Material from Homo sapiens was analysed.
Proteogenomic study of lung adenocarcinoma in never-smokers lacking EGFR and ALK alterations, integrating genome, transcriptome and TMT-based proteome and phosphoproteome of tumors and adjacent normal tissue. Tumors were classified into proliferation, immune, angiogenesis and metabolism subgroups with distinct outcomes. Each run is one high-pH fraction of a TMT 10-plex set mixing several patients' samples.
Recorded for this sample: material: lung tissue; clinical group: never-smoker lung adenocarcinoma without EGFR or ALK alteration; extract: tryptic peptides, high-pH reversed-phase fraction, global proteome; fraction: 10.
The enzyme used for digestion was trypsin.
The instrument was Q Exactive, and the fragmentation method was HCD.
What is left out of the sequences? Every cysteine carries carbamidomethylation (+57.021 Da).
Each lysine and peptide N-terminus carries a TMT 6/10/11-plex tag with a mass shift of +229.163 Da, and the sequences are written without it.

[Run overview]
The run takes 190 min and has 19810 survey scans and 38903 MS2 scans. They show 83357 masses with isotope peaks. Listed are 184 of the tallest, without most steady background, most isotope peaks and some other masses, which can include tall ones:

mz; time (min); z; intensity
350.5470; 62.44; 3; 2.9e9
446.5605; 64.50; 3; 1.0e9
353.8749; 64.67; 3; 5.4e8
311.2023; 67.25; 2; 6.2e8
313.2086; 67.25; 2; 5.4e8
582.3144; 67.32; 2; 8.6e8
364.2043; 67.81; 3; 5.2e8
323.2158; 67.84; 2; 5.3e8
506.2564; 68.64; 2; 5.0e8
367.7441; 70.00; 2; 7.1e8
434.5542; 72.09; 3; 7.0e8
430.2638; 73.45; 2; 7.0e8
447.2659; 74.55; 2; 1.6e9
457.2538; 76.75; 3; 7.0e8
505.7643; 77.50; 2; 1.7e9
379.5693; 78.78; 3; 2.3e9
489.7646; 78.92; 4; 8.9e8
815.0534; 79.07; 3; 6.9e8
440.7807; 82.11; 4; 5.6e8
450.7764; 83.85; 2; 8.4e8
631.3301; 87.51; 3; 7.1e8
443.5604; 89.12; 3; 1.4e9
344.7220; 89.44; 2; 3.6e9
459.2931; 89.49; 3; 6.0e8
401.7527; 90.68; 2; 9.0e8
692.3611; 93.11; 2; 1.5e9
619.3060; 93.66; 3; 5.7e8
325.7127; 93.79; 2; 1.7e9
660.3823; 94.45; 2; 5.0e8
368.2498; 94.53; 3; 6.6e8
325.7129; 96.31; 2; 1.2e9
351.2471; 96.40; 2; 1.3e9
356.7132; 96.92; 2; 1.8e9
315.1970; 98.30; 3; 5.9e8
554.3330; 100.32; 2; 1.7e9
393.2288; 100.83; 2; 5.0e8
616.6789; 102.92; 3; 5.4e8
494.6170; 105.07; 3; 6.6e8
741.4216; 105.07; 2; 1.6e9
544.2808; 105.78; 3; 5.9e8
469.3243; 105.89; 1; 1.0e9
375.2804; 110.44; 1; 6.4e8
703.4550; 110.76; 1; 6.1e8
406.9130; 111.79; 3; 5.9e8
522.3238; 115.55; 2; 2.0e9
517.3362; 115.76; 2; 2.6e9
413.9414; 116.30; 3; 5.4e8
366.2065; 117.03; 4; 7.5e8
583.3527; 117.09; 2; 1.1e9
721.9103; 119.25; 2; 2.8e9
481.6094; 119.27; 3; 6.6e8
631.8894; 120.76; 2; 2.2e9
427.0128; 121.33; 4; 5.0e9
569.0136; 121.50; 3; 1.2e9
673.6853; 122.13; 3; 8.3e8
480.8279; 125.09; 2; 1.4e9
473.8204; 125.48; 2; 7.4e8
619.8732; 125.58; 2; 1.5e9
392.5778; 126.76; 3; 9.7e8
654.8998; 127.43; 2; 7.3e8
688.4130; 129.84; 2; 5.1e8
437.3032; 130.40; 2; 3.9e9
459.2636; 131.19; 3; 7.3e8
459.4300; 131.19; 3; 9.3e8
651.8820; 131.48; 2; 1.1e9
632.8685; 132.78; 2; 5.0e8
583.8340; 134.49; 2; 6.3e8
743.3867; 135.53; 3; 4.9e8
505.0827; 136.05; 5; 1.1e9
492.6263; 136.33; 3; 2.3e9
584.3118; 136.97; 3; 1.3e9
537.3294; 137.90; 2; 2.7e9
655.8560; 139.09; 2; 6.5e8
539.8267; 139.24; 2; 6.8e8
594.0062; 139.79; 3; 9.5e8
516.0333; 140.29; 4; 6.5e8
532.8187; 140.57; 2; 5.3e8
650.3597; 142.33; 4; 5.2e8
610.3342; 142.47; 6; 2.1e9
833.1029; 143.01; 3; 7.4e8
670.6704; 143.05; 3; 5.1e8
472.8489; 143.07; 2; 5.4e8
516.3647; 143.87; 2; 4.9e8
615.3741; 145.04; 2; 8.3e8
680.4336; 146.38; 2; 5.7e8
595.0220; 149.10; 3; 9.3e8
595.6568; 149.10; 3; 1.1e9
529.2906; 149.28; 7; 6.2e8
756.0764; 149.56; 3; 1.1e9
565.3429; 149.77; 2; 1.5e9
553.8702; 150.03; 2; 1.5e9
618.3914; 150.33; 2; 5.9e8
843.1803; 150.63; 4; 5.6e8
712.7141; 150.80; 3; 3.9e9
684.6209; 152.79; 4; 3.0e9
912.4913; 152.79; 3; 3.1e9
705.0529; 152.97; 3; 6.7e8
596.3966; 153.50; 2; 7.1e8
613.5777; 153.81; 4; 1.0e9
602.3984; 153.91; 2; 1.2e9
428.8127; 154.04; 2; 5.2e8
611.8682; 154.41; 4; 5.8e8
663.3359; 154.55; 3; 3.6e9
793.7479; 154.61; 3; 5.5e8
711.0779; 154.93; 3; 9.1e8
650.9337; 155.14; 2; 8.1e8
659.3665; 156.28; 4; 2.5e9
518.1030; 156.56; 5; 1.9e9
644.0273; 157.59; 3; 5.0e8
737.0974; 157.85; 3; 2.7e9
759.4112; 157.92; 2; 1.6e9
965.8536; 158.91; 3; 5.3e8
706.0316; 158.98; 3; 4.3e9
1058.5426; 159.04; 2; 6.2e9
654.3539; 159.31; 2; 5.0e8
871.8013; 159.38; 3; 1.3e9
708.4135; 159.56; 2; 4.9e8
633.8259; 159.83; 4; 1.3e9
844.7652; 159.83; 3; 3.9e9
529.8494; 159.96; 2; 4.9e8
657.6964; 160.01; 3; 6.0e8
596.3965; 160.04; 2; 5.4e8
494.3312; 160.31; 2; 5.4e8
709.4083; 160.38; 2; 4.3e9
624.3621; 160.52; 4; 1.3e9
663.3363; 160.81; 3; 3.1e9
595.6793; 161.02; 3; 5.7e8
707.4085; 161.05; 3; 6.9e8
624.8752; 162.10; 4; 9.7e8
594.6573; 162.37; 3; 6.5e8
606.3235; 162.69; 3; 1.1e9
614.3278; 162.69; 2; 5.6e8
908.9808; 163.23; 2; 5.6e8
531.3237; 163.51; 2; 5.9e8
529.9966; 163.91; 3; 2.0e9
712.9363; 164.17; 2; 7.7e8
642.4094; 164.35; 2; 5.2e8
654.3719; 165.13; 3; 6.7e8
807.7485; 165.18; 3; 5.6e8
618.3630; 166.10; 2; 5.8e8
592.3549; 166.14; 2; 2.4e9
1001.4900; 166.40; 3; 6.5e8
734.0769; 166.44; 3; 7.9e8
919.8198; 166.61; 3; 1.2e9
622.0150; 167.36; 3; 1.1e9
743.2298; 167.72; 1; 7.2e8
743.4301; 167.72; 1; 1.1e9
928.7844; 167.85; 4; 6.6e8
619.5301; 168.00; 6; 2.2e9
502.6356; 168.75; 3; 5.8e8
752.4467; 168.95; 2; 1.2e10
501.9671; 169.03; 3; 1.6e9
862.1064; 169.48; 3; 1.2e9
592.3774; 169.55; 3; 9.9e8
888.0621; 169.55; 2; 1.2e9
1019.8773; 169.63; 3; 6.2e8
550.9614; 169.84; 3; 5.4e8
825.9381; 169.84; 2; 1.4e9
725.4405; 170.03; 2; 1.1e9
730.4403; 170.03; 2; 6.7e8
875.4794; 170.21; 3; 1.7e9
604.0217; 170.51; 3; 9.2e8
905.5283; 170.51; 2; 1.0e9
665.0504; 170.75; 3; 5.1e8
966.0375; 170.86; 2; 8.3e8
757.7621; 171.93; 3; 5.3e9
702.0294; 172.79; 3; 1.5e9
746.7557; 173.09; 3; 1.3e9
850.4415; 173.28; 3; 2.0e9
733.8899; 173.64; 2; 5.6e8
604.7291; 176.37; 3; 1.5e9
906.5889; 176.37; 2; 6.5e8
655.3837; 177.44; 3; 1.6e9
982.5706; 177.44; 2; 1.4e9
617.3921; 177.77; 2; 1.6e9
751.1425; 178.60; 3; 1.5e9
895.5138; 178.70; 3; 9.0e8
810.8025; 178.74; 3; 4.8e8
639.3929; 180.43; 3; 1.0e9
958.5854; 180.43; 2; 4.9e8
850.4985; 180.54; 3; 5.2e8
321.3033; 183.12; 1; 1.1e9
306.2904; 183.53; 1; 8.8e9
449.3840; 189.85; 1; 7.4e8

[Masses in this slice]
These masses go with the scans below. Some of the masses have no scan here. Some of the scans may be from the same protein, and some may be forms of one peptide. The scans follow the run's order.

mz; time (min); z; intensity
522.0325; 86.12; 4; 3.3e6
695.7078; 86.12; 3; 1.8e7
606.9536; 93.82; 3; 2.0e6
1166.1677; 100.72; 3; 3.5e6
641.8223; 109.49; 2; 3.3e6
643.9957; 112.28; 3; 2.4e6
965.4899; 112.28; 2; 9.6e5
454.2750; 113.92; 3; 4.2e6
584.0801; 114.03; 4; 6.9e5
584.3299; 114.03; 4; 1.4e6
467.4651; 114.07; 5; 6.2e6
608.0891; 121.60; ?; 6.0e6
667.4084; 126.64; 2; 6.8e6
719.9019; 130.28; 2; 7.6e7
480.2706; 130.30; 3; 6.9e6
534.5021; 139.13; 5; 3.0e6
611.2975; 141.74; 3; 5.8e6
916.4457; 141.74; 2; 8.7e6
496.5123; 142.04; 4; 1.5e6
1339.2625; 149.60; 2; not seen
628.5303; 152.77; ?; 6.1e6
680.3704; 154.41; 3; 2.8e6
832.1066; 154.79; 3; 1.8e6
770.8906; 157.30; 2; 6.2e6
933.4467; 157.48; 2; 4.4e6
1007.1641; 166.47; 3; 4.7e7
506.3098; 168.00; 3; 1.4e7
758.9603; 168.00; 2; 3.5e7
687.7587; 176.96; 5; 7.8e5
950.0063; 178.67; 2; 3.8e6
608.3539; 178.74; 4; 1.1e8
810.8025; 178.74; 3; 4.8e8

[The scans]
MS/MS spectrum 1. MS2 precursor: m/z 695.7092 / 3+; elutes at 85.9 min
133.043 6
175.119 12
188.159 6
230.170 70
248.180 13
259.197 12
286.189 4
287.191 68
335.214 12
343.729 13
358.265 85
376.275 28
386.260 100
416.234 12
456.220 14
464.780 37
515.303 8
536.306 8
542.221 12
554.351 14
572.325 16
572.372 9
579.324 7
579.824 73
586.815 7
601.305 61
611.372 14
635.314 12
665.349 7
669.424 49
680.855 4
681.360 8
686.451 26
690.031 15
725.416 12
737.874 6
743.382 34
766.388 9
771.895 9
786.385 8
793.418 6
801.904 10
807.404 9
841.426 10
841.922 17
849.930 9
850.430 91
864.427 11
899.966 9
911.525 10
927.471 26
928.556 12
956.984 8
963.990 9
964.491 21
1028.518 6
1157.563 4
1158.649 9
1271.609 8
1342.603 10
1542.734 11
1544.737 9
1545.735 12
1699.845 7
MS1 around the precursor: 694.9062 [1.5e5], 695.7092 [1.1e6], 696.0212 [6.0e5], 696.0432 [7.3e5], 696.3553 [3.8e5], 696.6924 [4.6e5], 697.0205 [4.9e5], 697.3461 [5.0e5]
Interpreted peaks: 376.28 -> y1 | 686.45 -> y4 | 343.73 -> y4 2+ | 928.56 -> y7 | 464.78 -> y7 2+ | 1158.65 -> y9 | 579.82 -> y9 2+ | 680.86 -> y11 2+ | 737.87 -> y12 2+ | 766.39 -> y13 2+ | 801.90 -> y14 2+ | 1699.85 -> y15 | 850.43 -> y15 2+ | 899.97 -> y16 2+ | 287.19 -> b1 | 386.26 -> b2 | 554.35 -> b4 | 611.37 -> b5 | 725.42 -> b6 | 927.47 -> b8 | 1028.52 -> b9 | 1157.56 -> b10 | 1271.61 -> b12 | 572.37 -> y3-NH3 | 669.42 -> y4-NH3 | 335.21 -> y4-NH3 2+ | 911.53 -> y7-NH3 | 841.43 -> y15-H2O 2+ | 841.92 -> y15-NH3 2+ | 259.20 -> a1 | 358.27 -> a2 | 690.03 -> precursor-NH3 3+ | 542.22 -> PAGNSD internal | 230.17 -> cleaved tag
Best match: GVPAGNSDTEGGQPGRK
Certainty: very strong
From: Apoptotic chromatin condensation inducer in the nucleus (ACIN1, Q9UKV3)

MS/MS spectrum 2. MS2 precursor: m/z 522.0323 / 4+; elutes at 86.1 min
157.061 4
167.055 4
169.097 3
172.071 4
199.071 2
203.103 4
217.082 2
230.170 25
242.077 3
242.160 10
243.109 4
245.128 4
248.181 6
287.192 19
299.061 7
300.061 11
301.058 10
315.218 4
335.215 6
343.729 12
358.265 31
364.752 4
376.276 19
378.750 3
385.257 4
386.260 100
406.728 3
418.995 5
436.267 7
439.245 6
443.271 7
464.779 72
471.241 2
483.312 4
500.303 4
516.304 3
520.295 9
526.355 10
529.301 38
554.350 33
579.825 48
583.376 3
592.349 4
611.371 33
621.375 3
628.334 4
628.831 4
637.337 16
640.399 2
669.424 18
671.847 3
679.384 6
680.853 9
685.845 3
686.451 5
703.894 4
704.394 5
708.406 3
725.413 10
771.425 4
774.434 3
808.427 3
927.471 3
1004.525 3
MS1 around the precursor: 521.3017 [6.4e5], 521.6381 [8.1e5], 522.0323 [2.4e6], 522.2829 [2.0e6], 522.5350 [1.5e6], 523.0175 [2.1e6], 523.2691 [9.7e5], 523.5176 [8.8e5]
Same neutral mass as scan 1, in a different charge state and at about the same time. Recurring here: scan 1's b6, b8, y1, y4, y4 2+, y7 2+, y9 2+ and y11 2+.
Interpreted peaks: 376.28 -> y1 | 686.45 -> y4 | 343.73 -> y4 2+ | 436.27 -> y6 2+ | 464.78 -> y7 2+ | 529.30 -> y8 2+ | 579.83 -> y9 2+ | 637.34 -> y10 2+ | 680.85 -> y11 2+ | 287.19 -> b1 | 386.26 -> b2 | 483.31 -> b3 | 554.35 -> b4 | 611.37 -> b5 | 725.41 -> b6 | 927.47 -> b8 | 669.42 -> y4-NH3 | 335.22 -> y4-NH3 2+ | 520.30 -> y8-H2O 2+ | 628.33 -> y10-H2O 2+ | 671.85 -> y11-H2O 2+ | 358.27 -> a2 | 526.36 -> a4 | 583.38 -> a5 | 169.10 -> PA internal | 172.07 -> GN internal | 199.07 -> DT-H2O internal | 217.08 -> DT internal | 243.11 -> AGN internal | 230.17 -> cleaved tag | 628.83 -> y10-H2O 2+ isotope
Best match: GVPAGNSDTEGGQPGRK
Certainty: very strong
From: Apoptotic chromatin condensation inducer in the nucleus (ACIN1, Q9UKV3)

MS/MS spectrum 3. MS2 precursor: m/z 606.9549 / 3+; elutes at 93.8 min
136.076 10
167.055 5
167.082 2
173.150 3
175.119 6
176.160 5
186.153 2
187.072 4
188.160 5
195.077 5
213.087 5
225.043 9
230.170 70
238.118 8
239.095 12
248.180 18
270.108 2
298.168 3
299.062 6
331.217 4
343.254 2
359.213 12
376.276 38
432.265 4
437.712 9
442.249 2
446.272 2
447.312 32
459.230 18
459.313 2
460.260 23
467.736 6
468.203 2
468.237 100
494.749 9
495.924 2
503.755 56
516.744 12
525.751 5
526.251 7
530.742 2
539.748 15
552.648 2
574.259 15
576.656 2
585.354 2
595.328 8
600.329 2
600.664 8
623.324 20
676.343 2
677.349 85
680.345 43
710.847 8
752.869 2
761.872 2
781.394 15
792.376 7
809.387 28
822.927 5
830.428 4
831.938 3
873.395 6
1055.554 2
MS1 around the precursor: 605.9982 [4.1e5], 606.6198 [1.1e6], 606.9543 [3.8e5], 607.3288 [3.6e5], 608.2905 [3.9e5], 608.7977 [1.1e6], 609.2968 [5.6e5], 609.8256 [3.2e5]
Interpreted peaks: none
Best match: unidentified

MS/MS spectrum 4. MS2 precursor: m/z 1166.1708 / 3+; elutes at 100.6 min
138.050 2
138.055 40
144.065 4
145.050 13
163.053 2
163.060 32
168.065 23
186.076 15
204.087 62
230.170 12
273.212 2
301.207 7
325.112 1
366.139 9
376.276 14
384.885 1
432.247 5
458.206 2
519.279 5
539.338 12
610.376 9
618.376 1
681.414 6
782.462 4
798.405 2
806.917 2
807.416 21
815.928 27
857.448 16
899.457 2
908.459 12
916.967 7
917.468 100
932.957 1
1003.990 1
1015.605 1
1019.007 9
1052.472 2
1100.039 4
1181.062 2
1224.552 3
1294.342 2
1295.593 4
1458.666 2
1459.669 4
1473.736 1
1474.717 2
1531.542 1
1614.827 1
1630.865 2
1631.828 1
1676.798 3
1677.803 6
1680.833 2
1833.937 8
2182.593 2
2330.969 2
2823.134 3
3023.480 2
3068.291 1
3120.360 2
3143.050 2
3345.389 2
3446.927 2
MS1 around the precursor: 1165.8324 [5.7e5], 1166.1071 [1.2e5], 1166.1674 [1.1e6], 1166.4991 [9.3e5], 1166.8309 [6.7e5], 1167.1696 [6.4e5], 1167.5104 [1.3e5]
Interpreted peaks: 376.28 -> y1 | 539.34 -> y2 | 610.38 -> y3 | 681.41 -> y4 | 782.46 -> y5 | 301.21 -> b1 | 432.25 -> b2 | 519.28 -> b3 | 273.21 -> a1 | 138.06 -> oxonium HexNAc fragment | 144.07 -> oxonium HexNAc fragment | 168.07 -> oxonium HexNAc-2H2O | 186.08 -> oxonium HexNAc-H2O | 204.09 -> oxonium HexNAc | 366.14 -> oxonium HexHexNAc | 815.93 -> Y0 2+ | 917.47 -> Y1 2+ | 1019.01 -> Y2 2+ | 1100.04 -> Y3 2+ | 1181.06 -> Y4 2+ | 1630.87 -> Y0 | 1833.94 -> Y1 | 230.17 -> cleaved tag
Best match: AMSSN[Glycan:HexNAc2Hex9]ETAAYK picked at isotope +1
Certainty: strong
From: Dolichyl-diphosphooligosaccharide--protein glycosyltransferase subunit STT3B (STT3B, Q8TCJ2)

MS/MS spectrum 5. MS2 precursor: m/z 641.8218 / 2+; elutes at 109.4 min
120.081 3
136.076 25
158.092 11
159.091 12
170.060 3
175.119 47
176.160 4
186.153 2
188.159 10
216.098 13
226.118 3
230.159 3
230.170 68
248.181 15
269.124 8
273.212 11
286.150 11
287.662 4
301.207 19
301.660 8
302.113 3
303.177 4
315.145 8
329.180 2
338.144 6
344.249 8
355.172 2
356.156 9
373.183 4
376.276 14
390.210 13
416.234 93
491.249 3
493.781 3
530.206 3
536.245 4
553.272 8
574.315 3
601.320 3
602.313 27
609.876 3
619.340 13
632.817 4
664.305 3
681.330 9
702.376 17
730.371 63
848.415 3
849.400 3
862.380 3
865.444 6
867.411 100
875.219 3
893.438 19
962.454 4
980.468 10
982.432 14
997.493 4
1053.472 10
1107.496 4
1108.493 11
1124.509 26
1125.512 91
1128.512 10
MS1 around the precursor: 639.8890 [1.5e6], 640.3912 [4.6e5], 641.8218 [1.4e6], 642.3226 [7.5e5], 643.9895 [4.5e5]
Interpreted peaks: 175.12 -> y1 | 303.18 -> y2 | 390.21 -> y3 | 553.27 -> y4 | 681.33 -> y5 | 867.41 -> y6 | 982.43 -> y7 | 301.21 -> b1 | 416.23 -> b2 | 602.31 -> b3 | 730.37 -> b4 | 893.44 -> b5 | 980.47 -> b6 | 158.09 -> y1-NH3 | 286.15 -> y2-NH3 | 373.18 -> y3-NH3 | 536.25 -> y4-NH3 | 664.31 -> y5-NH3 | 849.40 -> y6-H2O | 962.45 -> b6-H2O | 273.21 -> a1 | 574.32 -> a3 | 702.38 -> a4 | 865.44 -> a5 | 632.82 -> precursor-H2O 2+ | 216.10 -> SQ internal | 302.11 -> DW internal | 315.15 -> WQ internal | 136.08 -> immonium Y | 159.09 -> immonium W | 230.17 -> cleaved tag
Best match: ADWQYSQR
Certainty: very strong
From: Alpha/beta hydrolase domain-containing protein 17C (ABHD17C, Q6PCB6)

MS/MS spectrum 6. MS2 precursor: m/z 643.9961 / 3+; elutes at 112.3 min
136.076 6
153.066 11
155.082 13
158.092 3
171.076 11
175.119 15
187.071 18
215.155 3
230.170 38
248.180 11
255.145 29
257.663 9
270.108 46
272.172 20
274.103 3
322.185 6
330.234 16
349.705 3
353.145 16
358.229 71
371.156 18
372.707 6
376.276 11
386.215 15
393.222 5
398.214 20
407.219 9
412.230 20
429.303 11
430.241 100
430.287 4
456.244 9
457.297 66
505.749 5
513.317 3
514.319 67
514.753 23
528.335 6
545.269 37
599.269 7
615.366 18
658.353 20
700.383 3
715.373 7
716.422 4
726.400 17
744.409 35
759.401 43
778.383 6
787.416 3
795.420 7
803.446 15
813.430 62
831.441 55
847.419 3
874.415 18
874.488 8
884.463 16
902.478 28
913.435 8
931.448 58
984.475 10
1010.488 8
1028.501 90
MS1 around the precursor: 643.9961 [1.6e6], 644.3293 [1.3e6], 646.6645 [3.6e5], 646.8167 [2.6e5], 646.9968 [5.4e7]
Interpreted peaks: 175.12 -> y1 | 272.17 -> y2 | 430.24 -> y4 | 545.27 -> y5 | 658.35 -> y6 | 759.40 -> y7 | 931.45 -> y9 | 1028.50 -> y10 | 514.75 -> y10 2+ | 358.23 -> b1 | 457.30 -> b2 | 514.32 -> b3 | 744.41 -> b5 | 831.44 -> b6 | 902.48 -> b7 | 158.09 -> y1-NH3 | 255.15 -> y2-NH3 | 412.23 -> y4-H2O | 913.44 -> y9-H2O | 1010.49 -> y10-H2O | 505.75 -> y10-H2O 2+ | 726.40 -> b5-H2O | 813.43 -> b6-H2O | 884.46 -> b7-H2O | 330.23 -> a1 | 429.30 -> a2 | 803.45 -> a6 | 874.49 -> a7 | 155.08 -> PG internal | 187.07 -> GE internal | 270.11 -> PGD internal | 274.10 -> GDT internal | 371.16 -> PGDT internal | 599.27 -> PGDTLD internal | 230.17 -> cleaved tag
Best match: QVGETSAPGDTLDGTPR
Certainty: very strong
From: Rho guanine nucleotide exchange factor 12 (ARHGEF12, Q9NZN5)

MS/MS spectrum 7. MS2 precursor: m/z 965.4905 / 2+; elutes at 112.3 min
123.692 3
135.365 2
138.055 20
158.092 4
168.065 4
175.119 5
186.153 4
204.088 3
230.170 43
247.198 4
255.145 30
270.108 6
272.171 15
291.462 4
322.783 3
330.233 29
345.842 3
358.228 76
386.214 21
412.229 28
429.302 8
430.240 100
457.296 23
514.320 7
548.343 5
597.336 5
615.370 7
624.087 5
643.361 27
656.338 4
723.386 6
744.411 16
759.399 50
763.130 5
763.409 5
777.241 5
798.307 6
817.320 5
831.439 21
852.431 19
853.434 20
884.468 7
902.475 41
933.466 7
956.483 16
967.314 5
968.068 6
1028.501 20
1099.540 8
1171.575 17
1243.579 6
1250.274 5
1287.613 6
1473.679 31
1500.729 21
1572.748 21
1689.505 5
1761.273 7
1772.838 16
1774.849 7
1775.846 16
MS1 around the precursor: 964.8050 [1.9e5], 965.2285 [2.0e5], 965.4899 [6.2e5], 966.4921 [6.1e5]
The same neutral mass as scan 6, in a different charge state and at about the same time. Shared peaks include scan 6's b5, b6, b7, y1, y2, y4, y7 and y10.
Interpreted peaks: 175.12 -> y1 | 272.17 -> y2 | 430.24 -> y4 | 759.40 -> y7 | 1028.50 -> y10 | 1099.54 -> y11 | 1287.61 -> y13 | 1473.68 -> y15 | 1572.75 -> y16 | 358.23 -> b1 | 457.30 -> b2 | 514.32 -> b3 | 643.36 -> b4 | 744.41 -> b5 | 831.44 -> b6 | 902.48 -> b7 | 1171.58 -> b10 | 1500.73 -> b13 | 158.09 -> y1-NH3 | 255.15 -> y2-NH3 | 412.23 -> y4-H2O | 884.47 -> b7-H2O | 330.23 -> a1 | 429.30 -> a2 | 956.48 -> precursor-H2O 2+ | 270.11 -> PGD internal | 230.17 -> cleaved tag
Best match: QVGETSAPGDTLDGTPR
Certainty: very strong
From: Rho guanine nucleotide exchange factor 12 (ARHGEF12, Q9NZN5)

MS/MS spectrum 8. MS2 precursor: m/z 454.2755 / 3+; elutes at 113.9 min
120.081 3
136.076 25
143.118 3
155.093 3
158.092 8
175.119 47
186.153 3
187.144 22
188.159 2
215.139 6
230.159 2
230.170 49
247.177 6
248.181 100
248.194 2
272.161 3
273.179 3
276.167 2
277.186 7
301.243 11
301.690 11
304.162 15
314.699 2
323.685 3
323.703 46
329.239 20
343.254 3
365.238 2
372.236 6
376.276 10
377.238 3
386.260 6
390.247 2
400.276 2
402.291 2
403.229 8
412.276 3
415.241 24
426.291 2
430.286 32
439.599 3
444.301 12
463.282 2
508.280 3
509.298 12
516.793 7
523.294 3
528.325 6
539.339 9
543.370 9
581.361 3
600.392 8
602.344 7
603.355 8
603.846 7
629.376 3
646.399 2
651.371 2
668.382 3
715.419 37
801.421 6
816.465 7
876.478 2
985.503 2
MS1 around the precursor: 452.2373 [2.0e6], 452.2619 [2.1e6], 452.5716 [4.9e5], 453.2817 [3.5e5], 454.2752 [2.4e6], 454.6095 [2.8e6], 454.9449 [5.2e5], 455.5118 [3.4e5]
Interpreted peaks: 175.12 -> y1 | 273.18 -> y4 2+ | 646.40 -> y5 | 323.70 -> y5 2+ | 516.79 -> y9 2+ | 329.24 -> b1 | 430.29 -> b2 | 543.37 -> b3 | 600.39 -> b4 | 715.42 -> b5 | 816.47 -> b6 | 158.09 -> y1-NH3 | 415.24 -> y3-NH3 | 528.33 -> y4-NH3 | 629.38 -> y5-NH3 | 314.70 -> y5-H2O 2+ | 801.42 -> y7-NH3 | 508.28 -> y9-NH3 2+ | 412.28 -> b2-H2O | 301.24 -> a1 | 402.29 -> a2 | 187.14 -> TL-CO internal | 215.14 -> TL internal | 272.16 -> TLG internal | 230.17 -> cleaved tag
Best match: VTLGDTLTRR
Certainty: very strong
From: Apoptotic chromatin condensation inducer in the nucleus (ACIN1, Q9UKV3)

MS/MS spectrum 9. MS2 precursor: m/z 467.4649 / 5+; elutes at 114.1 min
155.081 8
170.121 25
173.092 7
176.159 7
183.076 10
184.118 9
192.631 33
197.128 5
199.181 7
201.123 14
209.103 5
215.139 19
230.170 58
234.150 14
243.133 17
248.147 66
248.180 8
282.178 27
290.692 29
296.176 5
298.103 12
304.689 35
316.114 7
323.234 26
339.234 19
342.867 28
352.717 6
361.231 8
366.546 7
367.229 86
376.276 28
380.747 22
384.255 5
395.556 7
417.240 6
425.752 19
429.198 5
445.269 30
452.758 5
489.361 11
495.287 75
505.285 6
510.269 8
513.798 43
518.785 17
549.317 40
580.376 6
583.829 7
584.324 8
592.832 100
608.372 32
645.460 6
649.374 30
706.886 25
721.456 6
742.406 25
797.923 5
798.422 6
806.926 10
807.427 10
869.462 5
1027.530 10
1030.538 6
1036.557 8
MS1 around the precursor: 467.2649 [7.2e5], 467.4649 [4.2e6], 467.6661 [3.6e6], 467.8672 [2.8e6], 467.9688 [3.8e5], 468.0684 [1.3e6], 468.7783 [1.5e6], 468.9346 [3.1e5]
Interpreted peaks: 376.28 -> y1 | 489.36 -> y2 | 645.46 -> y3 | 323.23 -> y3 2+ | 380.75 -> y4 2+ | 445.27 -> y5 2+ | 513.80 -> y6 2+ | 342.87 -> y6 3+ | 549.32 -> y7 2+ | 366.55 -> y7 3+ | 592.83 -> y8 2+ | 395.56 -> y8 3+ | 649.37 -> y9 2+ | 706.89 -> y10 2+ | 742.41 -> y11 2+ | 806.93 -> y12 2+ | 367.23 -> b1 | 184.12 -> b1 2+ | 495.29 -> b2 | 248.15 -> b2 2+ | 608.37 -> b3 | 304.69 -> b3 2+ | 721.46 -> b4 | 361.23 -> b4 2+ | 425.75 -> b5 2+ | 1036.56 -> b7 | 518.79 -> b7 2+ | 505.29 -> y6-NH3 2+ | 583.83 -> y8-H2O 2+ | 584.32 -> y8-NH3 2+ | 797.92 -> y12-H2O 2+ | 296.18 -> b3-NH3 2+ | 352.72 -> b4-NH3 2+ | 417.24 -> b5-NH3 2+ | 452.76 -> b6-NH3 2+ | 510.27 -> b7-NH3 2+ | 339.23 -> a1 | 580.38 -> a3 | 201.12 -> IS internal | 209.10 -> AH internal | 215.14 -> LE-CO internal | 243.13 -> LE internal | 298.10 -> EAD-H2O internal | 316.11 -> EAD internal | 429.20 -> LEAD internal | 230.17 -> cleaved tag | 798.42 -> y12-H2O 2+ isotope | 807.43 -> y12 2+ isotope
Best match: HQLLEADISAHEDRLK
Certainty: very strong
From: Spectrin alpha chain, non-erythrocytic 1 (SPTAN1, Q13813)

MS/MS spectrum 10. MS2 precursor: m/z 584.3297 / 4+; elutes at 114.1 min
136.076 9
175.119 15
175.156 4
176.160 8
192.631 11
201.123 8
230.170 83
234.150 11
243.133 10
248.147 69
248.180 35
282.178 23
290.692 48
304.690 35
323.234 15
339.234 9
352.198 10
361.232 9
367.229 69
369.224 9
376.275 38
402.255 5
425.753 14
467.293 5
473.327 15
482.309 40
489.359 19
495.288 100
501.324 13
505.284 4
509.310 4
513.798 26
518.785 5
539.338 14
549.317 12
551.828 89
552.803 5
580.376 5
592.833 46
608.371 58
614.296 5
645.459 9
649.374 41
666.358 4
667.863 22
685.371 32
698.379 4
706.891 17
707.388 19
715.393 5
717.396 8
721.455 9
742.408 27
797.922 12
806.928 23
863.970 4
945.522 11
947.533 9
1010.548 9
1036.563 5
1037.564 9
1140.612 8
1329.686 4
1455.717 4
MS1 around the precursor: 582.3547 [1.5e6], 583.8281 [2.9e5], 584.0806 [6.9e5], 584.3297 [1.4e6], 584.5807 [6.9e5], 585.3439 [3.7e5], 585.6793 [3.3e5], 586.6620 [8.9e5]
Interpreted peaks: 376.28 -> y1 | 489.36 -> y2 | 645.46 -> y3 | 323.23 -> y3 2+ | 513.80 -> y6 2+ | 549.32 -> y7 2+ | 592.83 -> y8 2+ | 649.37 -> y9 2+ | 706.89 -> y10 2+ | 742.41 -> y11 2+ | 806.93 -> y12 2+ | 367.23 -> b1 | 495.29 -> b2 | 248.15 -> b2 2+ | 608.37 -> b3 | 304.69 -> b3 2+ | 721.46 -> b4 | 361.23 -> b4 2+ | 425.75 -> b5 2+ | 1036.56 -> b7 | 518.79 -> b7 2+ | 505.28 -> y6-NH3 2+ | 698.38 -> y10-NH3 2+ | 797.92 -> y12-H2O 2+ | 339.23 -> a1 | 467.29 -> a2 | 580.38 -> a3 | 201.12 -> IS internal | 243.13 -> LE internal | 230.17 -> cleaved tag | 707.39 -> y10 2+ isotope | 1037.56 -> b7 isotope
Best match: HQLLEADISAHEDRLK picked at isotope +1
Certainty: very strong
From: Spectrin alpha chain, non-erythrocytic 1 (SPTAN1, Q13813)

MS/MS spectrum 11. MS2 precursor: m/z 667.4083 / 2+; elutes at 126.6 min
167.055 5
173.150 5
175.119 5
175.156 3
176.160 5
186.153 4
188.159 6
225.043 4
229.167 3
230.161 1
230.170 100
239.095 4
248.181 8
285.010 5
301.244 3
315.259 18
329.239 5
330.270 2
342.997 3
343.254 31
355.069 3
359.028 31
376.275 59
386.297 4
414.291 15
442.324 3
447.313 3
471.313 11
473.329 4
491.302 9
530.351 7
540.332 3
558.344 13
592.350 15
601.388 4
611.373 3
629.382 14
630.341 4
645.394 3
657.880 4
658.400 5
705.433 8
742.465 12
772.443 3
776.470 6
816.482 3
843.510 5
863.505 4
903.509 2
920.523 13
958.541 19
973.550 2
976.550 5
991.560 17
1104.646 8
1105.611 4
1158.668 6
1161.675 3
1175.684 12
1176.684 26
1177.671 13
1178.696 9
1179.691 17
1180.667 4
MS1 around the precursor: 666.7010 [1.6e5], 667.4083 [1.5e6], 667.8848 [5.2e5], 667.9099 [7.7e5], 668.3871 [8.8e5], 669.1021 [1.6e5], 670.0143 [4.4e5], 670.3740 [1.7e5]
Interpreted peaks: 376.28 -> y1 | 491.30 -> y2 | 592.35 -> y3 | 705.43 -> y4 | 776.47 -> y5 | 863.51 -> y6 | 920.52 -> y7 | 991.56 -> y8 | 343.25 -> b1 | 414.29 -> b2 | 471.31 -> b3 | 558.34 -> b4 | 629.38 -> b5 | 742.47 -> b6 | 843.51 -> b7 | 958.54 -> b8 | 973.55 -> y8-H2O | 540.33 -> b4-H2O | 611.37 -> b5-H2O | 315.26 -> a1 | 386.30 -> a2 | 530.35 -> a4 | 601.39 -> a5 | 658.40 -> precursor-H2O 2+ | 230.17 -> cleaved tag
Best match: LAGSALTDK
Certainty: very strong
From: Rho guanine nucleotide exchange factor 12 (ARHGEF12, Q9NZN5)

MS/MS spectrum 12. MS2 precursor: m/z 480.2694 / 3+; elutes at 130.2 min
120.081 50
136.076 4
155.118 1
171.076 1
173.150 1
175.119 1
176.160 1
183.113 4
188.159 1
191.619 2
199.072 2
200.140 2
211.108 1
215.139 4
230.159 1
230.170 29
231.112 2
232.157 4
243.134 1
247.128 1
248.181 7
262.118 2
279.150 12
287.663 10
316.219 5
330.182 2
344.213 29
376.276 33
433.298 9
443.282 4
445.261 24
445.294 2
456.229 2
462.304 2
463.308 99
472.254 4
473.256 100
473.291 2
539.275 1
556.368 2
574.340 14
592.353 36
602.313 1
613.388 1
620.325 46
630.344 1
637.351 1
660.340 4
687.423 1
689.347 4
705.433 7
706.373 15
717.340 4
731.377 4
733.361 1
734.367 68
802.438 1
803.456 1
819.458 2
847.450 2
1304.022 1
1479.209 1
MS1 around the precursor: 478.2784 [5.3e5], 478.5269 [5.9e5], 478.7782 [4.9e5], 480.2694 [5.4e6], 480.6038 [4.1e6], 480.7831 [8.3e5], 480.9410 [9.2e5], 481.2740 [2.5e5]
Interpreted peaks: 376.28 -> y1 | 463.31 -> y2 | 232.16 -> y2 2+ | 592.35 -> y3 | 705.43 -> y4 | 344.21 -> b1 | 473.26 -> b2 | 620.33 -> b3 | 734.37 -> b4 | 847.45 -> b5 | 445.29 -> y2-H2O | 574.34 -> y3-H2O | 687.42 -> y4-H2O | 456.23 -> b2-NH3 | 602.31 -> b3-H2O | 717.34 -> b4-NH3 | 316.22 -> a1 | 445.26 -> a2 | 706.37 -> a4 | 819.46 -> a5 | 215.14 -> LE-CO internal | 243.13 -> LE internal | 262.12 -> FN internal | 120.08 -> immonium F | 230.17 -> cleaved tag
Best match: NEFNLESK
Certainty: very strong
From: Ras-related protein Rab-11B (RAB11B, Q15907) (or a close relative)

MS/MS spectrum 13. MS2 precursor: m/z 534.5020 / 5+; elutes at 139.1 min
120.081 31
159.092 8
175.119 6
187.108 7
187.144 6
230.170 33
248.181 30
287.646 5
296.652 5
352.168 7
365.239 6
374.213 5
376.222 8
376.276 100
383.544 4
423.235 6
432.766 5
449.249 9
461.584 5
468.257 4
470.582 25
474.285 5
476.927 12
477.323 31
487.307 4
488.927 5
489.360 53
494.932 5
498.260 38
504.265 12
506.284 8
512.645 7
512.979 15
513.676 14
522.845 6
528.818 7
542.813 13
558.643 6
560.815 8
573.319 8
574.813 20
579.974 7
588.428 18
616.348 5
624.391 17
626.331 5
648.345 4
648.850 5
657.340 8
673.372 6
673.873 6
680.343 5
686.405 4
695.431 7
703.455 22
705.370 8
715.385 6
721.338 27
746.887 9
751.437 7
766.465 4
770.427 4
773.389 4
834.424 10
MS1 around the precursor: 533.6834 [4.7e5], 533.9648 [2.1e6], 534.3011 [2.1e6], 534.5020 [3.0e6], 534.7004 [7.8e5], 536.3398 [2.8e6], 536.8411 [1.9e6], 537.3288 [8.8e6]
Interpreted peaks: 376.28 -> y1 | 489.36 -> y2 | 588.43 -> y3 | 703.46 -> y4 | 751.44 -> b4 | 376.22 -> b4 2+ | 432.77 -> b5 2+ | 506.28 -> b6 2+ | 574.81 -> b7 2+ | 383.54 -> b7 3+ | 648.35 -> b8 2+ | 705.37 -> b9 2+ | 470.58 -> b9 3+ | 504.27 -> b10 3+ | 579.97 -> b12 3+ | 746.89 -> b10-H2O 2+ | 120.08 -> immonium F | 230.17 -> cleaved tag | 648.85 -> b8 2+ isotope
Best match: RLHDLM[Oxidation]HFNTLNNIDVIK picked at isotope +1
Certainty: strong
From: Cytosolic phospholipase A2 (PLA2G4A, P47712)

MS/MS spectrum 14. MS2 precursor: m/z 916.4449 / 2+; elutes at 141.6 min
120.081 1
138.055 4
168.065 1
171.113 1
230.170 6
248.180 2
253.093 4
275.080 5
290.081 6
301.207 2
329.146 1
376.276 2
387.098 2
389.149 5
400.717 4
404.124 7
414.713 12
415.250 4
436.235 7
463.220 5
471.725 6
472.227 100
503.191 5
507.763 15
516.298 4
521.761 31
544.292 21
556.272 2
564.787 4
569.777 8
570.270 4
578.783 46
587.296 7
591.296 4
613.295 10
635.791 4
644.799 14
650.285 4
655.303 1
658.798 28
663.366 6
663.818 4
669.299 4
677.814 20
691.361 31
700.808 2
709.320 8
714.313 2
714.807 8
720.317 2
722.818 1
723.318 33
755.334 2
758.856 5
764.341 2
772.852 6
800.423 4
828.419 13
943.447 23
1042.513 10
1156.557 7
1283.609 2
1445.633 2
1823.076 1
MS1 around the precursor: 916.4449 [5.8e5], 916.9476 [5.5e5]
Interpreted peaks: 516.30 -> y5 | 644.80 -> y11 2+ | 709.32 -> y12 2+ | 301.21 -> b1 | 415.25 -> b2 | 544.29 -> b3 | 691.36 -> b4 | 828.42 -> b5 | 943.45 -> b6 | 1042.51 -> b7 | 521.76 -> b7 2+ | 1156.56 -> b8 | 578.78 -> b8 2+ | 658.80 -> b9 2+ | 1445.63 -> b10 | 723.32 -> b10 2+ | 772.85 -> b11 2+ | 171.11 -> y2-H2O | 635.79 -> y11-H2O 2+ | 700.81 -> y12-NH3 2+ | 569.78 -> b8-H2O 2+ | 570.27 -> b8-NH3 2+ | 650.29 -> b9-NH3 2+ | 714.31 -> b10-H2O 2+ | 714.81 -> b10-NH3 2+ | 764.34 -> b11-NH3 2+ | 663.37 -> a4 | 800.42 -> a5 | 253.09 -> HD internal | 275.08 -> NC internal | 290.08 -> CE internal | 329.15 -> DVN internal | 389.15 -> CEV internal | 404.12 -> NCE internal | 503.19 -> VNCE internal | 120.08 -> immonium F | 230.17 -> cleaved tag
Best match: ANEFHDVNCEVVAV
Certainty: very strong
From: Thioredoxin-dependent peroxide reductase, mitochondrial (PRDX3, P30048)

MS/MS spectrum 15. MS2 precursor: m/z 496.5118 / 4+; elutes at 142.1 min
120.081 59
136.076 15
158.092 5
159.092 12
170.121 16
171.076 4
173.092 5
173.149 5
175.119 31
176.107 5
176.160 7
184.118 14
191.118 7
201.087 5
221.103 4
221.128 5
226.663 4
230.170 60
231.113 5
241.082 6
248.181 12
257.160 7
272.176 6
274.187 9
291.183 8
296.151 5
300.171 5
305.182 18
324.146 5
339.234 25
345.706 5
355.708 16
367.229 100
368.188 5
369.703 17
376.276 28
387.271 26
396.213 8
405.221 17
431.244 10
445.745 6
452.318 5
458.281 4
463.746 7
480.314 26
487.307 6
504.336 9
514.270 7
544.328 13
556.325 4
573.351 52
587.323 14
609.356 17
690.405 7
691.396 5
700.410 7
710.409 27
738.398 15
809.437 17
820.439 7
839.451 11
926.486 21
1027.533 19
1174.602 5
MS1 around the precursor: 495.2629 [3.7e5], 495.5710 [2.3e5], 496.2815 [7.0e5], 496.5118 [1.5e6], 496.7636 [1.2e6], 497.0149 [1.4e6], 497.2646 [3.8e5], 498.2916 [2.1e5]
Interpreted peaks: 175.12 -> y1 | 274.19 -> y2 | 387.27 -> y3 | 573.35 -> y4 | 710.41 -> y5 | 355.71 -> y5 2+ | 839.45 -> y6 | 926.49 -> y7 | 463.75 -> y7 2+ | 1027.53 -> y8 | 514.27 -> y8 2+ | 1174.60 -> y9 | 367.23 -> b1 | 184.12 -> b1 2+ | 480.31 -> b2 | 609.36 -> b3 | 305.18 -> b3 2+ | 738.40 -> b4 | 369.70 -> b4 2+ | 809.44 -> b5 | 405.22 -> b5 2+ | 158.09 -> y1-NH3 | 257.16 -> y2-NH3 | 556.33 -> y4-NH3 | 396.21 -> b5-H2O 2+ | 339.23 -> a1 | 452.32 -> a2 | 173.09 -> EA-CO internal | 201.09 -> EA internal | 272.18 -> WL-CO internal | 296.15 -> HW-CO internal | 300.17 -> WL internal | 324.15 -> HW internal | 120.08 -> immonium F | 159.09 -> immonium W | 230.17 -> cleaved tag
Best match: HLEEAFTSEHWLVR
Certainty: very strong
From: Dolichyl-diphosphooligosaccharide--protein glycosyltransferase subunit STT3B (STT3B, Q8TCJ2)

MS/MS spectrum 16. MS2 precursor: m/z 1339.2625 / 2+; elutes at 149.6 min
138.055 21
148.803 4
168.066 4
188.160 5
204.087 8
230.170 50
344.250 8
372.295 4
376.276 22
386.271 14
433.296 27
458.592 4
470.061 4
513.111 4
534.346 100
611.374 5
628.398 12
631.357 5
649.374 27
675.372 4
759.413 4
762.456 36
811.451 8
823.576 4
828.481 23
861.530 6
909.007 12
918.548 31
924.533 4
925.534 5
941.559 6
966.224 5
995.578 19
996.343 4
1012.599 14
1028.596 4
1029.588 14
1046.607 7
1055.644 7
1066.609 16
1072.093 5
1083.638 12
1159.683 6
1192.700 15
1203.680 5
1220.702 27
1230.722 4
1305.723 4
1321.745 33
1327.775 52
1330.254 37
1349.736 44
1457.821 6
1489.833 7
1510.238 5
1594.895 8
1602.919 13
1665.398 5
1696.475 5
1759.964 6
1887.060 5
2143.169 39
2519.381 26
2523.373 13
Interpreted peaks: 376.28 -> y1 | 433.30 -> y2 | 534.35 -> y3 | 649.37 -> y4 | 762.46 -> y5 | 861.53 -> y6 | 918.55 -> y7 | 1046.61 -> y8 | 1159.68 -> y9 | 1230.72 -> y10 | 1327.78 -> y11 | 386.27 -> b1 | 628.40 -> b3 | 828.48 -> b5 | 941.56 -> b6 | 1012.60 -> b7 | 1083.64 -> b8 | 1220.70 -> b9 | 1349.74 -> b10 | 675.37 -> b10 2+ | 759.41 -> b12 2+ | 2143.17 -> b18 | 1072.09 -> b18 2+ | 631.36 -> y4-H2O | 1028.60 -> y8-H2O | 1029.59 -> y8-NH3 | 611.37 -> b3-NH3 | 811.45 -> b5-NH3 | 924.53 -> b6-NH3 | 995.58 -> b7-NH3 | 1066.61 -> b8-NH3 | 1203.68 -> b9-NH3 | 1055.64 -> a8 | 1192.70 -> a9 | 1321.75 -> a10 | 1330.25 -> precursor-NH3 2+ | 230.17 -> cleaved tag | 925.53 -> b6-NH3 isotope
Best match: RLEAELAAHEPAIQGVLDTGK picked at isotope +1
Certainty: very strong
From: Spectrin alpha chain, non-erythrocytic 1 (SPTAN1, Q13813)

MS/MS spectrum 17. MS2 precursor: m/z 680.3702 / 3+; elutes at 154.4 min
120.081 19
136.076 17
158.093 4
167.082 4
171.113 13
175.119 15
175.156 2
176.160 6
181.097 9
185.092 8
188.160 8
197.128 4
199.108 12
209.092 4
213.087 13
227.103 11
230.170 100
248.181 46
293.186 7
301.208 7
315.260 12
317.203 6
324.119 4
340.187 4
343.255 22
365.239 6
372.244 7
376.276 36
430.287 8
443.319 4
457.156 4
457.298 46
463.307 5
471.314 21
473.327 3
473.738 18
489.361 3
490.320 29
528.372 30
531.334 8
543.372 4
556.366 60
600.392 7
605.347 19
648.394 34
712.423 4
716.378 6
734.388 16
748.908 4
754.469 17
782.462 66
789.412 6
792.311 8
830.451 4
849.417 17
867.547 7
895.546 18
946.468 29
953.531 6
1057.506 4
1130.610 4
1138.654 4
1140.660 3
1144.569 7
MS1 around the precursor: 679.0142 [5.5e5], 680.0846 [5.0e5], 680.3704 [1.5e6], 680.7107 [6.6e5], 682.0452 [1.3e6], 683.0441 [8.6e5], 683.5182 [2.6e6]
Interpreted peaks: 376.28 -> y1 | 490.32 -> y2 | 605.35 -> y3 | 734.39 -> y4 | 849.42 -> y5 | 946.47 -> y6 | 473.74 -> y6 2+ | 1144.57 -> y8 | 343.26 -> b1 | 457.30 -> b2 | 556.37 -> b3 | 782.46 -> b5 | 895.55 -> b6 | 716.38 -> y4-H2O | 315.26 -> a1 | 528.37 -> a3 | 754.47 -> a5 | 867.55 -> a6 | 171.11 -> PT-CO internal | 181.10 -> PT-H2O internal | 185.09 -> PD-CO internal | 197.13 -> VP internal | 199.11 -> PT internal | 209.09 -> PE-H2O internal | 213.09 -> PD internal | 227.10 -> PE internal | 340.19 -> PEL internal | 457.16 -> PDED internal | 230.17 -> cleaved tag
Best match: INVPELPTPDEDNK
Certainty: very strong
From: Centromere/kinetochore protein zw10 homolog (ZW10, O43264)

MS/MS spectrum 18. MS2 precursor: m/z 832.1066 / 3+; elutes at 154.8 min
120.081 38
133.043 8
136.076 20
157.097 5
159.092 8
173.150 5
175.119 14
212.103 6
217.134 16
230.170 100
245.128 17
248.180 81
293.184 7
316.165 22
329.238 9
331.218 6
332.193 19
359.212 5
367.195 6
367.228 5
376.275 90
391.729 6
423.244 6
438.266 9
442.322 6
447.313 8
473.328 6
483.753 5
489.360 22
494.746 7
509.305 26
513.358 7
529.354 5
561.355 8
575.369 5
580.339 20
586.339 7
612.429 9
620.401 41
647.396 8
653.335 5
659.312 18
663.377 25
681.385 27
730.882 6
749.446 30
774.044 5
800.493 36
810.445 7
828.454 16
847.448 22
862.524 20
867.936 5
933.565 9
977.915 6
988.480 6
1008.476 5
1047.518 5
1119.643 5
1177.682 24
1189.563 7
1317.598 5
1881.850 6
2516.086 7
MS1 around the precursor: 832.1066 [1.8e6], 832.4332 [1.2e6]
Interpreted peaks: 376.28 -> y1 | 489.36 -> y2 | 620.40 -> y3 | 749.45 -> y4 | 862.52 -> y5 | 933.57 -> y6 | 1177.68 -> y8 | 367.23 -> b1 | 438.27 -> b2 | 509.31 -> b3 | 580.34 -> b4 | 681.39 -> b5 | 828.45 -> b6 | 988.48 -> b7 | 494.75 -> b7 2+ | 1189.56 -> b9 | 659.31 -> b10 2+ | 663.38 -> b5-H2O | 332.19 -> b5-H2O 2+ | 810.45 -> b6-H2O | 217.13 -> PF-CO internal | 245.13 -> PF internal | 316.17 -> PFA internal | 120.08 -> immonium F | 133.04 -> immonium C(cam) | 230.17 -> cleaved tag
Best match: HAAATFCSNQPFALEMIK
Certainty: very strong
From: Rho guanine nucleotide exchange factor 12 (ARHGEF12, Q9NZN5)

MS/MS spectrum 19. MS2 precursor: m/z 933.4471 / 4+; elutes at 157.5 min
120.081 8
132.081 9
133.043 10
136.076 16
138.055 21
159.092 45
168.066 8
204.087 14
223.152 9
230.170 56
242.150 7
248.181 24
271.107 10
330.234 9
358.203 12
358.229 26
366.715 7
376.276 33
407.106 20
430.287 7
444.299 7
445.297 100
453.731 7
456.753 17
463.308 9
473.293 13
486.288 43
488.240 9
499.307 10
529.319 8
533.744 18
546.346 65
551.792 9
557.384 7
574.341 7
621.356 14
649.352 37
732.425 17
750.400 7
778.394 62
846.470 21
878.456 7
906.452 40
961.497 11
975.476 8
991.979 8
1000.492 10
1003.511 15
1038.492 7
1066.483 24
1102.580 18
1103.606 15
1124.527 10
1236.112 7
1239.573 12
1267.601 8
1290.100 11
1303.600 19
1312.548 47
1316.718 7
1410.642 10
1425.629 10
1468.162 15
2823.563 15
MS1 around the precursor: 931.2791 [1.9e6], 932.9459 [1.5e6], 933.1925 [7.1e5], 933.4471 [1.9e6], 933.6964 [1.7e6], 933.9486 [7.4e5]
Interpreted peaks: 376.28 -> y1 | 463.31 -> y2 | 358.23 -> b1 | 486.29 -> b2 | 649.35 -> b3 | 778.39 -> b4 | 906.45 -> b5 | 1066.48 -> b6 | 1312.55 -> b8 | 1425.63 -> b9 | 1124.53 -> b15 2+ | 1239.57 -> b17 2+ | 1303.60 -> b18 2+ | 1410.64 -> b20 2+ | 445.30 -> y2-H2O | 223.15 -> y2-H2O 2+ | 546.35 -> y3-CH4SO | 732.43 -> y4-CH4SO | 846.47 -> y5-CH4SO | 961.50 -> y6-CH4SO | 1468.16 -> y21-NH3 2+ | 330.23 -> a1 | 621.36 -> a3 | 750.40 -> a4 | 878.46 -> a5 | 1038.49 -> a6 | 242.15 -> LQ internal | 407.11 -> CMD internal | 120.08 -> immonium F | 133.04 -> immonium C(cam) | 136.08 -> immonium Y | 159.09 -> immonium W | 230.17 -> cleaved tag
Best match: QQYEQCMDLQLFYRDTEQVDNWM[Oxidation]SK picked at isotope +1
Certainty: weak
Other contenders: QQYEQCMDLQLFYRDTEQVDN[Deamidated]WM[Oxidation]SK - very weak
Either deamidation, or the instrument picked a heavier isotope.
From: Spectrin alpha chain, non-erythrocytic 1 (SPTAN1, Q13813)

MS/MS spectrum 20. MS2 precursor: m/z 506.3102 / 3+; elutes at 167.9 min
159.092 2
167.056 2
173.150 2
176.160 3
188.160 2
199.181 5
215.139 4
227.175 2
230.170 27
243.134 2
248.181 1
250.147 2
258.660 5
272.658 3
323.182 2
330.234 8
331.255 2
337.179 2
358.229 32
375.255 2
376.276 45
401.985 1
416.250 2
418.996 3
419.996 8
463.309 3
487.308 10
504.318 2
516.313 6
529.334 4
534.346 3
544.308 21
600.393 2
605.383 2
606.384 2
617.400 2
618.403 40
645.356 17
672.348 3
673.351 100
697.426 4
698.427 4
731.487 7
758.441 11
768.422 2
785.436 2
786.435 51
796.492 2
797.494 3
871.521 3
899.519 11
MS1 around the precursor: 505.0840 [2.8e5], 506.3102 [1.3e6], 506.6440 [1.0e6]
Interpreted peaks: 376.28 -> y1 | 618.40 -> y3 | 731.49 -> y4 | 487.31 -> y6 2+ | 358.23 -> b1 | 544.31 -> b2 | 673.35 -> b3 | 786.44 -> b4 | 899.52 -> b5 | 600.39 -> y3-H2O | 768.42 -> b4-H2O | 330.23 -> a1 | 516.31 -> a2 | 645.36 -> a3 | 758.44 -> a4 | 871.52 -> a5 | 199.18 -> LL-CO internal | 215.14 -> EL-CO internal | 227.18 -> LL internal | 243.13 -> EL internal | 159.09 -> immonium W | 230.17 -> cleaved tag
Best match: QWELLLEK
Certainty: very strong
From: Spectrin alpha chain, non-erythrocytic 1 (SPTAN1, Q13813)
Probable second peptide in the scan: WLPAVIAASK (3+, m/z 505.32): 463.31 -> y2 | 529.33 -> b2 | 534.35 -> y3 | 605.38 -> y4 | 697.43 -> b4 | 796.49 -> b5

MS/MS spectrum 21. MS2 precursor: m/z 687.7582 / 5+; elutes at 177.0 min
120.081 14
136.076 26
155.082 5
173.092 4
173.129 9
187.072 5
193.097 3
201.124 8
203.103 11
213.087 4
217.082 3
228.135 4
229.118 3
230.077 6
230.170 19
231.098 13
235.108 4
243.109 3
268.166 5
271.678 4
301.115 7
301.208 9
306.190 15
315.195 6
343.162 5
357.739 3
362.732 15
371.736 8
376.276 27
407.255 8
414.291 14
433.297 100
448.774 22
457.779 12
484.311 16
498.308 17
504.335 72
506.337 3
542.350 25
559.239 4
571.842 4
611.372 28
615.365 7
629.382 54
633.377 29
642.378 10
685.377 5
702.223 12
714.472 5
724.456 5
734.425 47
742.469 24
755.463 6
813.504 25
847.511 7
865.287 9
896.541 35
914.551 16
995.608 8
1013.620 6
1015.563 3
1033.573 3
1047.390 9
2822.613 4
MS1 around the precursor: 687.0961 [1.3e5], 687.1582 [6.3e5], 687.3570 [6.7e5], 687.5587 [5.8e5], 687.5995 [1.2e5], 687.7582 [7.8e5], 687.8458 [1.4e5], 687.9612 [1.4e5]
Interpreted peaks: 376.28 -> y1 | 433.30 -> y2 | 504.34 -> y3 | 633.38 -> y4 | 734.43 -> y5 | 847.51 -> y6 | 1033.57 -> y8 | 301.21 -> b1 | 414.29 -> b2 | 542.35 -> b3 | 629.38 -> b4 | 742.47 -> b5 | 813.50 -> b6 | 914.55 -> b7 | 1013.62 -> b8 | 615.37 -> y4-H2O | 1015.56 -> y8-H2O | 611.37 -> b4-H2O | 724.46 -> b5-H2O | 896.54 -> b7-H2O | 995.61 -> b8-H2O | 714.47 -> a5 | 155.08 -> AT-H2O internal | 173.09 -> AT internal | 173.13 -> SL-CO internal | 187.07 -> GE internal | 201.12 -> SL internal | 203.10 -> ET-CO internal | 213.09 -> ET-H2O internal | 217.08 -> TD internal | 228.14 -> LN internal | 229.12 -> DL internal | 230.08 -> ND internal | 231.10 -> ET internal | 235.11 -> FS internal | 301.12 -> NDA internal | 343.16 -> DLN internal | 120.08 -> immonium F | 136.08 -> immonium Y | 230.17 -> cleaved tag
Best match: ALQSLATVFSSSGYQGETDLNDAITEAGK picked at isotope +3
Certainty: strong
Other contenders: ALQSLATVFSSSGYQGETDLN[Deamidated]DAITEAGK picked at isotope +2 - very weak
Either deamidation, or the instrument picked a heavier isotope.
From: Sorting nexin-9 (SNX9, Q9Y5X1)

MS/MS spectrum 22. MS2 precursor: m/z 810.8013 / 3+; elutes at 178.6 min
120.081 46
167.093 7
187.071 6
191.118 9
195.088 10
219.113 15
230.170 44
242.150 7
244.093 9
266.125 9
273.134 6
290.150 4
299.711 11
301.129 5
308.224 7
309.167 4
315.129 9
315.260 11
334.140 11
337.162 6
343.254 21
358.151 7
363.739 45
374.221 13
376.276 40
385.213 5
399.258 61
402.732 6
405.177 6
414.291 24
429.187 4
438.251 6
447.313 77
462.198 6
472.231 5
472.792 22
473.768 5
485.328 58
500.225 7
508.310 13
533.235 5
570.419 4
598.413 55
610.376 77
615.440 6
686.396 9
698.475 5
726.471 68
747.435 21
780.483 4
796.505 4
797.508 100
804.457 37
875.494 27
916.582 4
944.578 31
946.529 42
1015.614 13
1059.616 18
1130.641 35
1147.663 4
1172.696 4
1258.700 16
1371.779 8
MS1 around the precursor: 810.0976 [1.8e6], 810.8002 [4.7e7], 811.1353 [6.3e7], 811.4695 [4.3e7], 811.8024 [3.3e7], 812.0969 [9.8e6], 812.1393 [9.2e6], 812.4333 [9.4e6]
Interpreted peaks: 376.28 -> y1 | 447.31 -> y2 | 610.38 -> y3 | 747.44 -> y4 | 374.22 -> y4 2+ | 804.46 -> y5 | 402.73 -> y5 2+ | 875.49 -> y6 | 438.25 -> y6 2+ | 946.53 -> y7 | 473.77 -> y7 2+ | 1059.62 -> y8 | 1172.70 -> y9 | 343.25 -> b1 | 414.29 -> b2 | 485.33 -> b3 | 598.41 -> b4 | 726.47 -> b5 | 797.51 -> b6 | 944.58 -> b7 | 1015.61 -> b8 | 1130.64 -> b9 | 1258.70 -> b10 | 1371.78 -> b11 | 780.48 -> b6-NH3 | 315.26 -> a1 | 570.42 -> a4 | 698.48 -> a5 | 916.58 -> a7 | 167.09 -> GH-CO internal | 187.07 -> AD internal | 191.12 -> AF-CO internal | 195.09 -> GH internal | 219.11 -> AF internal | 242.15 -> LQ internal | 244.09 -> DQ internal | 266.13 -> AGH internal | 273.13 -> HY-CO internal | 290.15 -> AFA internal | 301.13 -> HY internal | 315.13 -> ADQ internal | 334.14 -> FAD internal | 337.16 -> AAGH internal | 358.15 -> GHY internal | 405.18 -> AFAD internal | 429.19 -> AGHY internal | 462.20 -> FADQ internal | 120.08 -> immonium F | 230.17 -> cleaved tag
Best match: IAALQAFADQLIAAGHYAK
Certainty: very strong
From: Spectrin alpha chain, non-erythrocytic 1 (SPTAN1, Q13813)

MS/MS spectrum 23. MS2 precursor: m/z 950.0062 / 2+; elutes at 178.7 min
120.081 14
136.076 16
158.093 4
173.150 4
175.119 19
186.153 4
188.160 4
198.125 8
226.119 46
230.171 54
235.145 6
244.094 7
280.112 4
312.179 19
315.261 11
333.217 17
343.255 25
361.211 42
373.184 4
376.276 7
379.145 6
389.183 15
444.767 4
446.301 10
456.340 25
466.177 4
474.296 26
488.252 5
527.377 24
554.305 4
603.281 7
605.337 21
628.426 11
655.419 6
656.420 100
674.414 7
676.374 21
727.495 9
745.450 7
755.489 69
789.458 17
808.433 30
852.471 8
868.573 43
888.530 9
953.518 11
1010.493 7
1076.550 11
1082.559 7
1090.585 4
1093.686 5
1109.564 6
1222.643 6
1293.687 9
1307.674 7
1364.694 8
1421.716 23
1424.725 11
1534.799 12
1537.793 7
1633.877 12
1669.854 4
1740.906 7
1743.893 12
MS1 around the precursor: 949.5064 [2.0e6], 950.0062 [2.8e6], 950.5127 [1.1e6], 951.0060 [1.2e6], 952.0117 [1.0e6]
Interpreted peaks: 175.12 -> y1 | 808.43 -> y7 | 1010.49 -> y9 | 1109.56 -> y10 | 1222.64 -> y11 | 1293.69 -> y12 | 1424.73 -> y13 | 361.21 -> b1 | 474.30 -> b2 | 605.34 -> b3 | 676.37 -> b4 | 789.46 -> b5 | 888.53 -> b6 | 1090.59 -> b8 | 158.09 -> y1-NH3 | 373.18 -> y3-NH3 | 333.22 -> a1 | 446.30 -> a2 | 120.08 -> immonium F | 230.17 -> cleaved tag
Best match: MIMALVSDSALFNTR picked at isotope +1
Certainty: very strong
From: Cytosolic phospholipase A2 (PLA2G4A, P47712)

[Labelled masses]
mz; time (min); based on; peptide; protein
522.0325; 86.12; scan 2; GVPAGNSDTEGGQPGRK; ACIN1
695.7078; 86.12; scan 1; GVPAGNSDTEGGQPGRK; ACIN1
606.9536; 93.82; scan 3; no label; -
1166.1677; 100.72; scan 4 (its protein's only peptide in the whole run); AMSSN[Glycan:HexNAc2Hex9]ETAAYK picked at isotope +1; STT3B (rests on one peptide)
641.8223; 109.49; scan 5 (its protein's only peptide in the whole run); ADWQYSQR; ABHD17C (rests on one peptide)
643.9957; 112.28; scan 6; QVGETSAPGDTLDGTPR; ARHGEF12
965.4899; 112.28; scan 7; QVGETSAPGDTLDGTPR; ARHGEF12
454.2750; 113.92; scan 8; VTLGDTLTRR; ACIN1
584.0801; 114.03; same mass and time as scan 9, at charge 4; HQLLEADISAHEDRLK; SPTAN1
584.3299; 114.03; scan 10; HQLLEADISAHEDRLK picked at isotope +1; SPTAN1
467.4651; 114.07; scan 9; HQLLEADISAHEDRLK; SPTAN1
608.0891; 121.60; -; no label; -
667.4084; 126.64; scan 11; LAGSALTDK; ARHGEF12
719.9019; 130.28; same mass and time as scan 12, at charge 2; NEFNLESK; RAB11B (or a close relative)
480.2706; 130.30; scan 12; NEFNLESK; RAB11B (or a close relative)
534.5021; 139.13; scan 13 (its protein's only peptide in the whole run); RLHDLM[Oxidation]HFNTLNNIDVIK picked at isotope +1; PLA2G4A (rests on one peptide)
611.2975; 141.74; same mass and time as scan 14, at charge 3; ANEFHDVNCEVVAV; PRDX3
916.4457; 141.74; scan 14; ANEFHDVNCEVVAV; PRDX3
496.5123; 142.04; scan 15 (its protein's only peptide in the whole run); HLEEAFTSEHWLVR; STT3B (rests on one peptide)
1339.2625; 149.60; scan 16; RLEAELAAHEPAIQGVLDTGK picked at isotope +1; SPTAN1
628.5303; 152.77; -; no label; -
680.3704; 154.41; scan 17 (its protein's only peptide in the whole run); INVPELPTPDEDNK; ZW10 (rests on one peptide)
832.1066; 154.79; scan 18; HAAATFCSNQPFALEMIK; ARHGEF12
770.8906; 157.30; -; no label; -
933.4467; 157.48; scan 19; QQYEQCMDLQLFYRDTEQVDNWM[Oxidation]SK picked at isotope +1 (uncertain); SPTAN1
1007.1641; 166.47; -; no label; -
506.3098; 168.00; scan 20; QWELLLEK; SPTAN1
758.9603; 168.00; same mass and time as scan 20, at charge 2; QWELLLEK; SPTAN1
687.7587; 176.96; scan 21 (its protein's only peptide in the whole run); ALQSLATVFSSSGYQGETDLNDAITEAGK picked at isotope +3; SNX9 (rests on one peptide)
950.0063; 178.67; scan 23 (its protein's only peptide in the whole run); MIMALVSDSALFNTR picked at isotope +1; PLA2G4A (rests on one peptide)
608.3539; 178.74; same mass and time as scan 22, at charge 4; IAALQAFADQLIAAGHYAK; SPTAN1
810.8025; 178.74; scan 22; IAALQAFADQLIAAGHYAK; SPTAN1

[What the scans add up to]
- Scans 1, 2 and 8: 2 peptides of Apoptotic chromatin condensation inducer in the nucleus (ACIN1, Q9UKV3). These scans cover residues 832-848 and 971-980 of its 1341 residues.
- Scans 4 and 15: 2 peptides of Dolichyl-diphosphooligosaccharide--protein glycosyltransferase subunit STT3B (STT3B, Q8TCJ2). These scans cover residues 637-647 and 755-768 of its 826 residues.
- Scans 6, 7, 11 and 18: 3 peptides of Rho guanine nucleotide exchange factor 12 (ARHGEF12, Q9NZN5). These scans cover residues 689-705, 882-899 and 1531-1539 of its 1544 residues.
- Scans 9, 10, 16, 19, 20 and 22: 5 peptides of Spectrin alpha chain, non-erythrocytic 1 (SPTAN1, Q13813). These scans cover residues 130-137, 461-485, 1501-1519, 1700-1715 and 1808-1828 of its 2472 residues.
- Scans 13 and 23: 2 peptides of Cytosolic phospholipase A2 (PLA2G4A, P47712). These scans cover residues 468-482 and 692-709 of its 749 residues.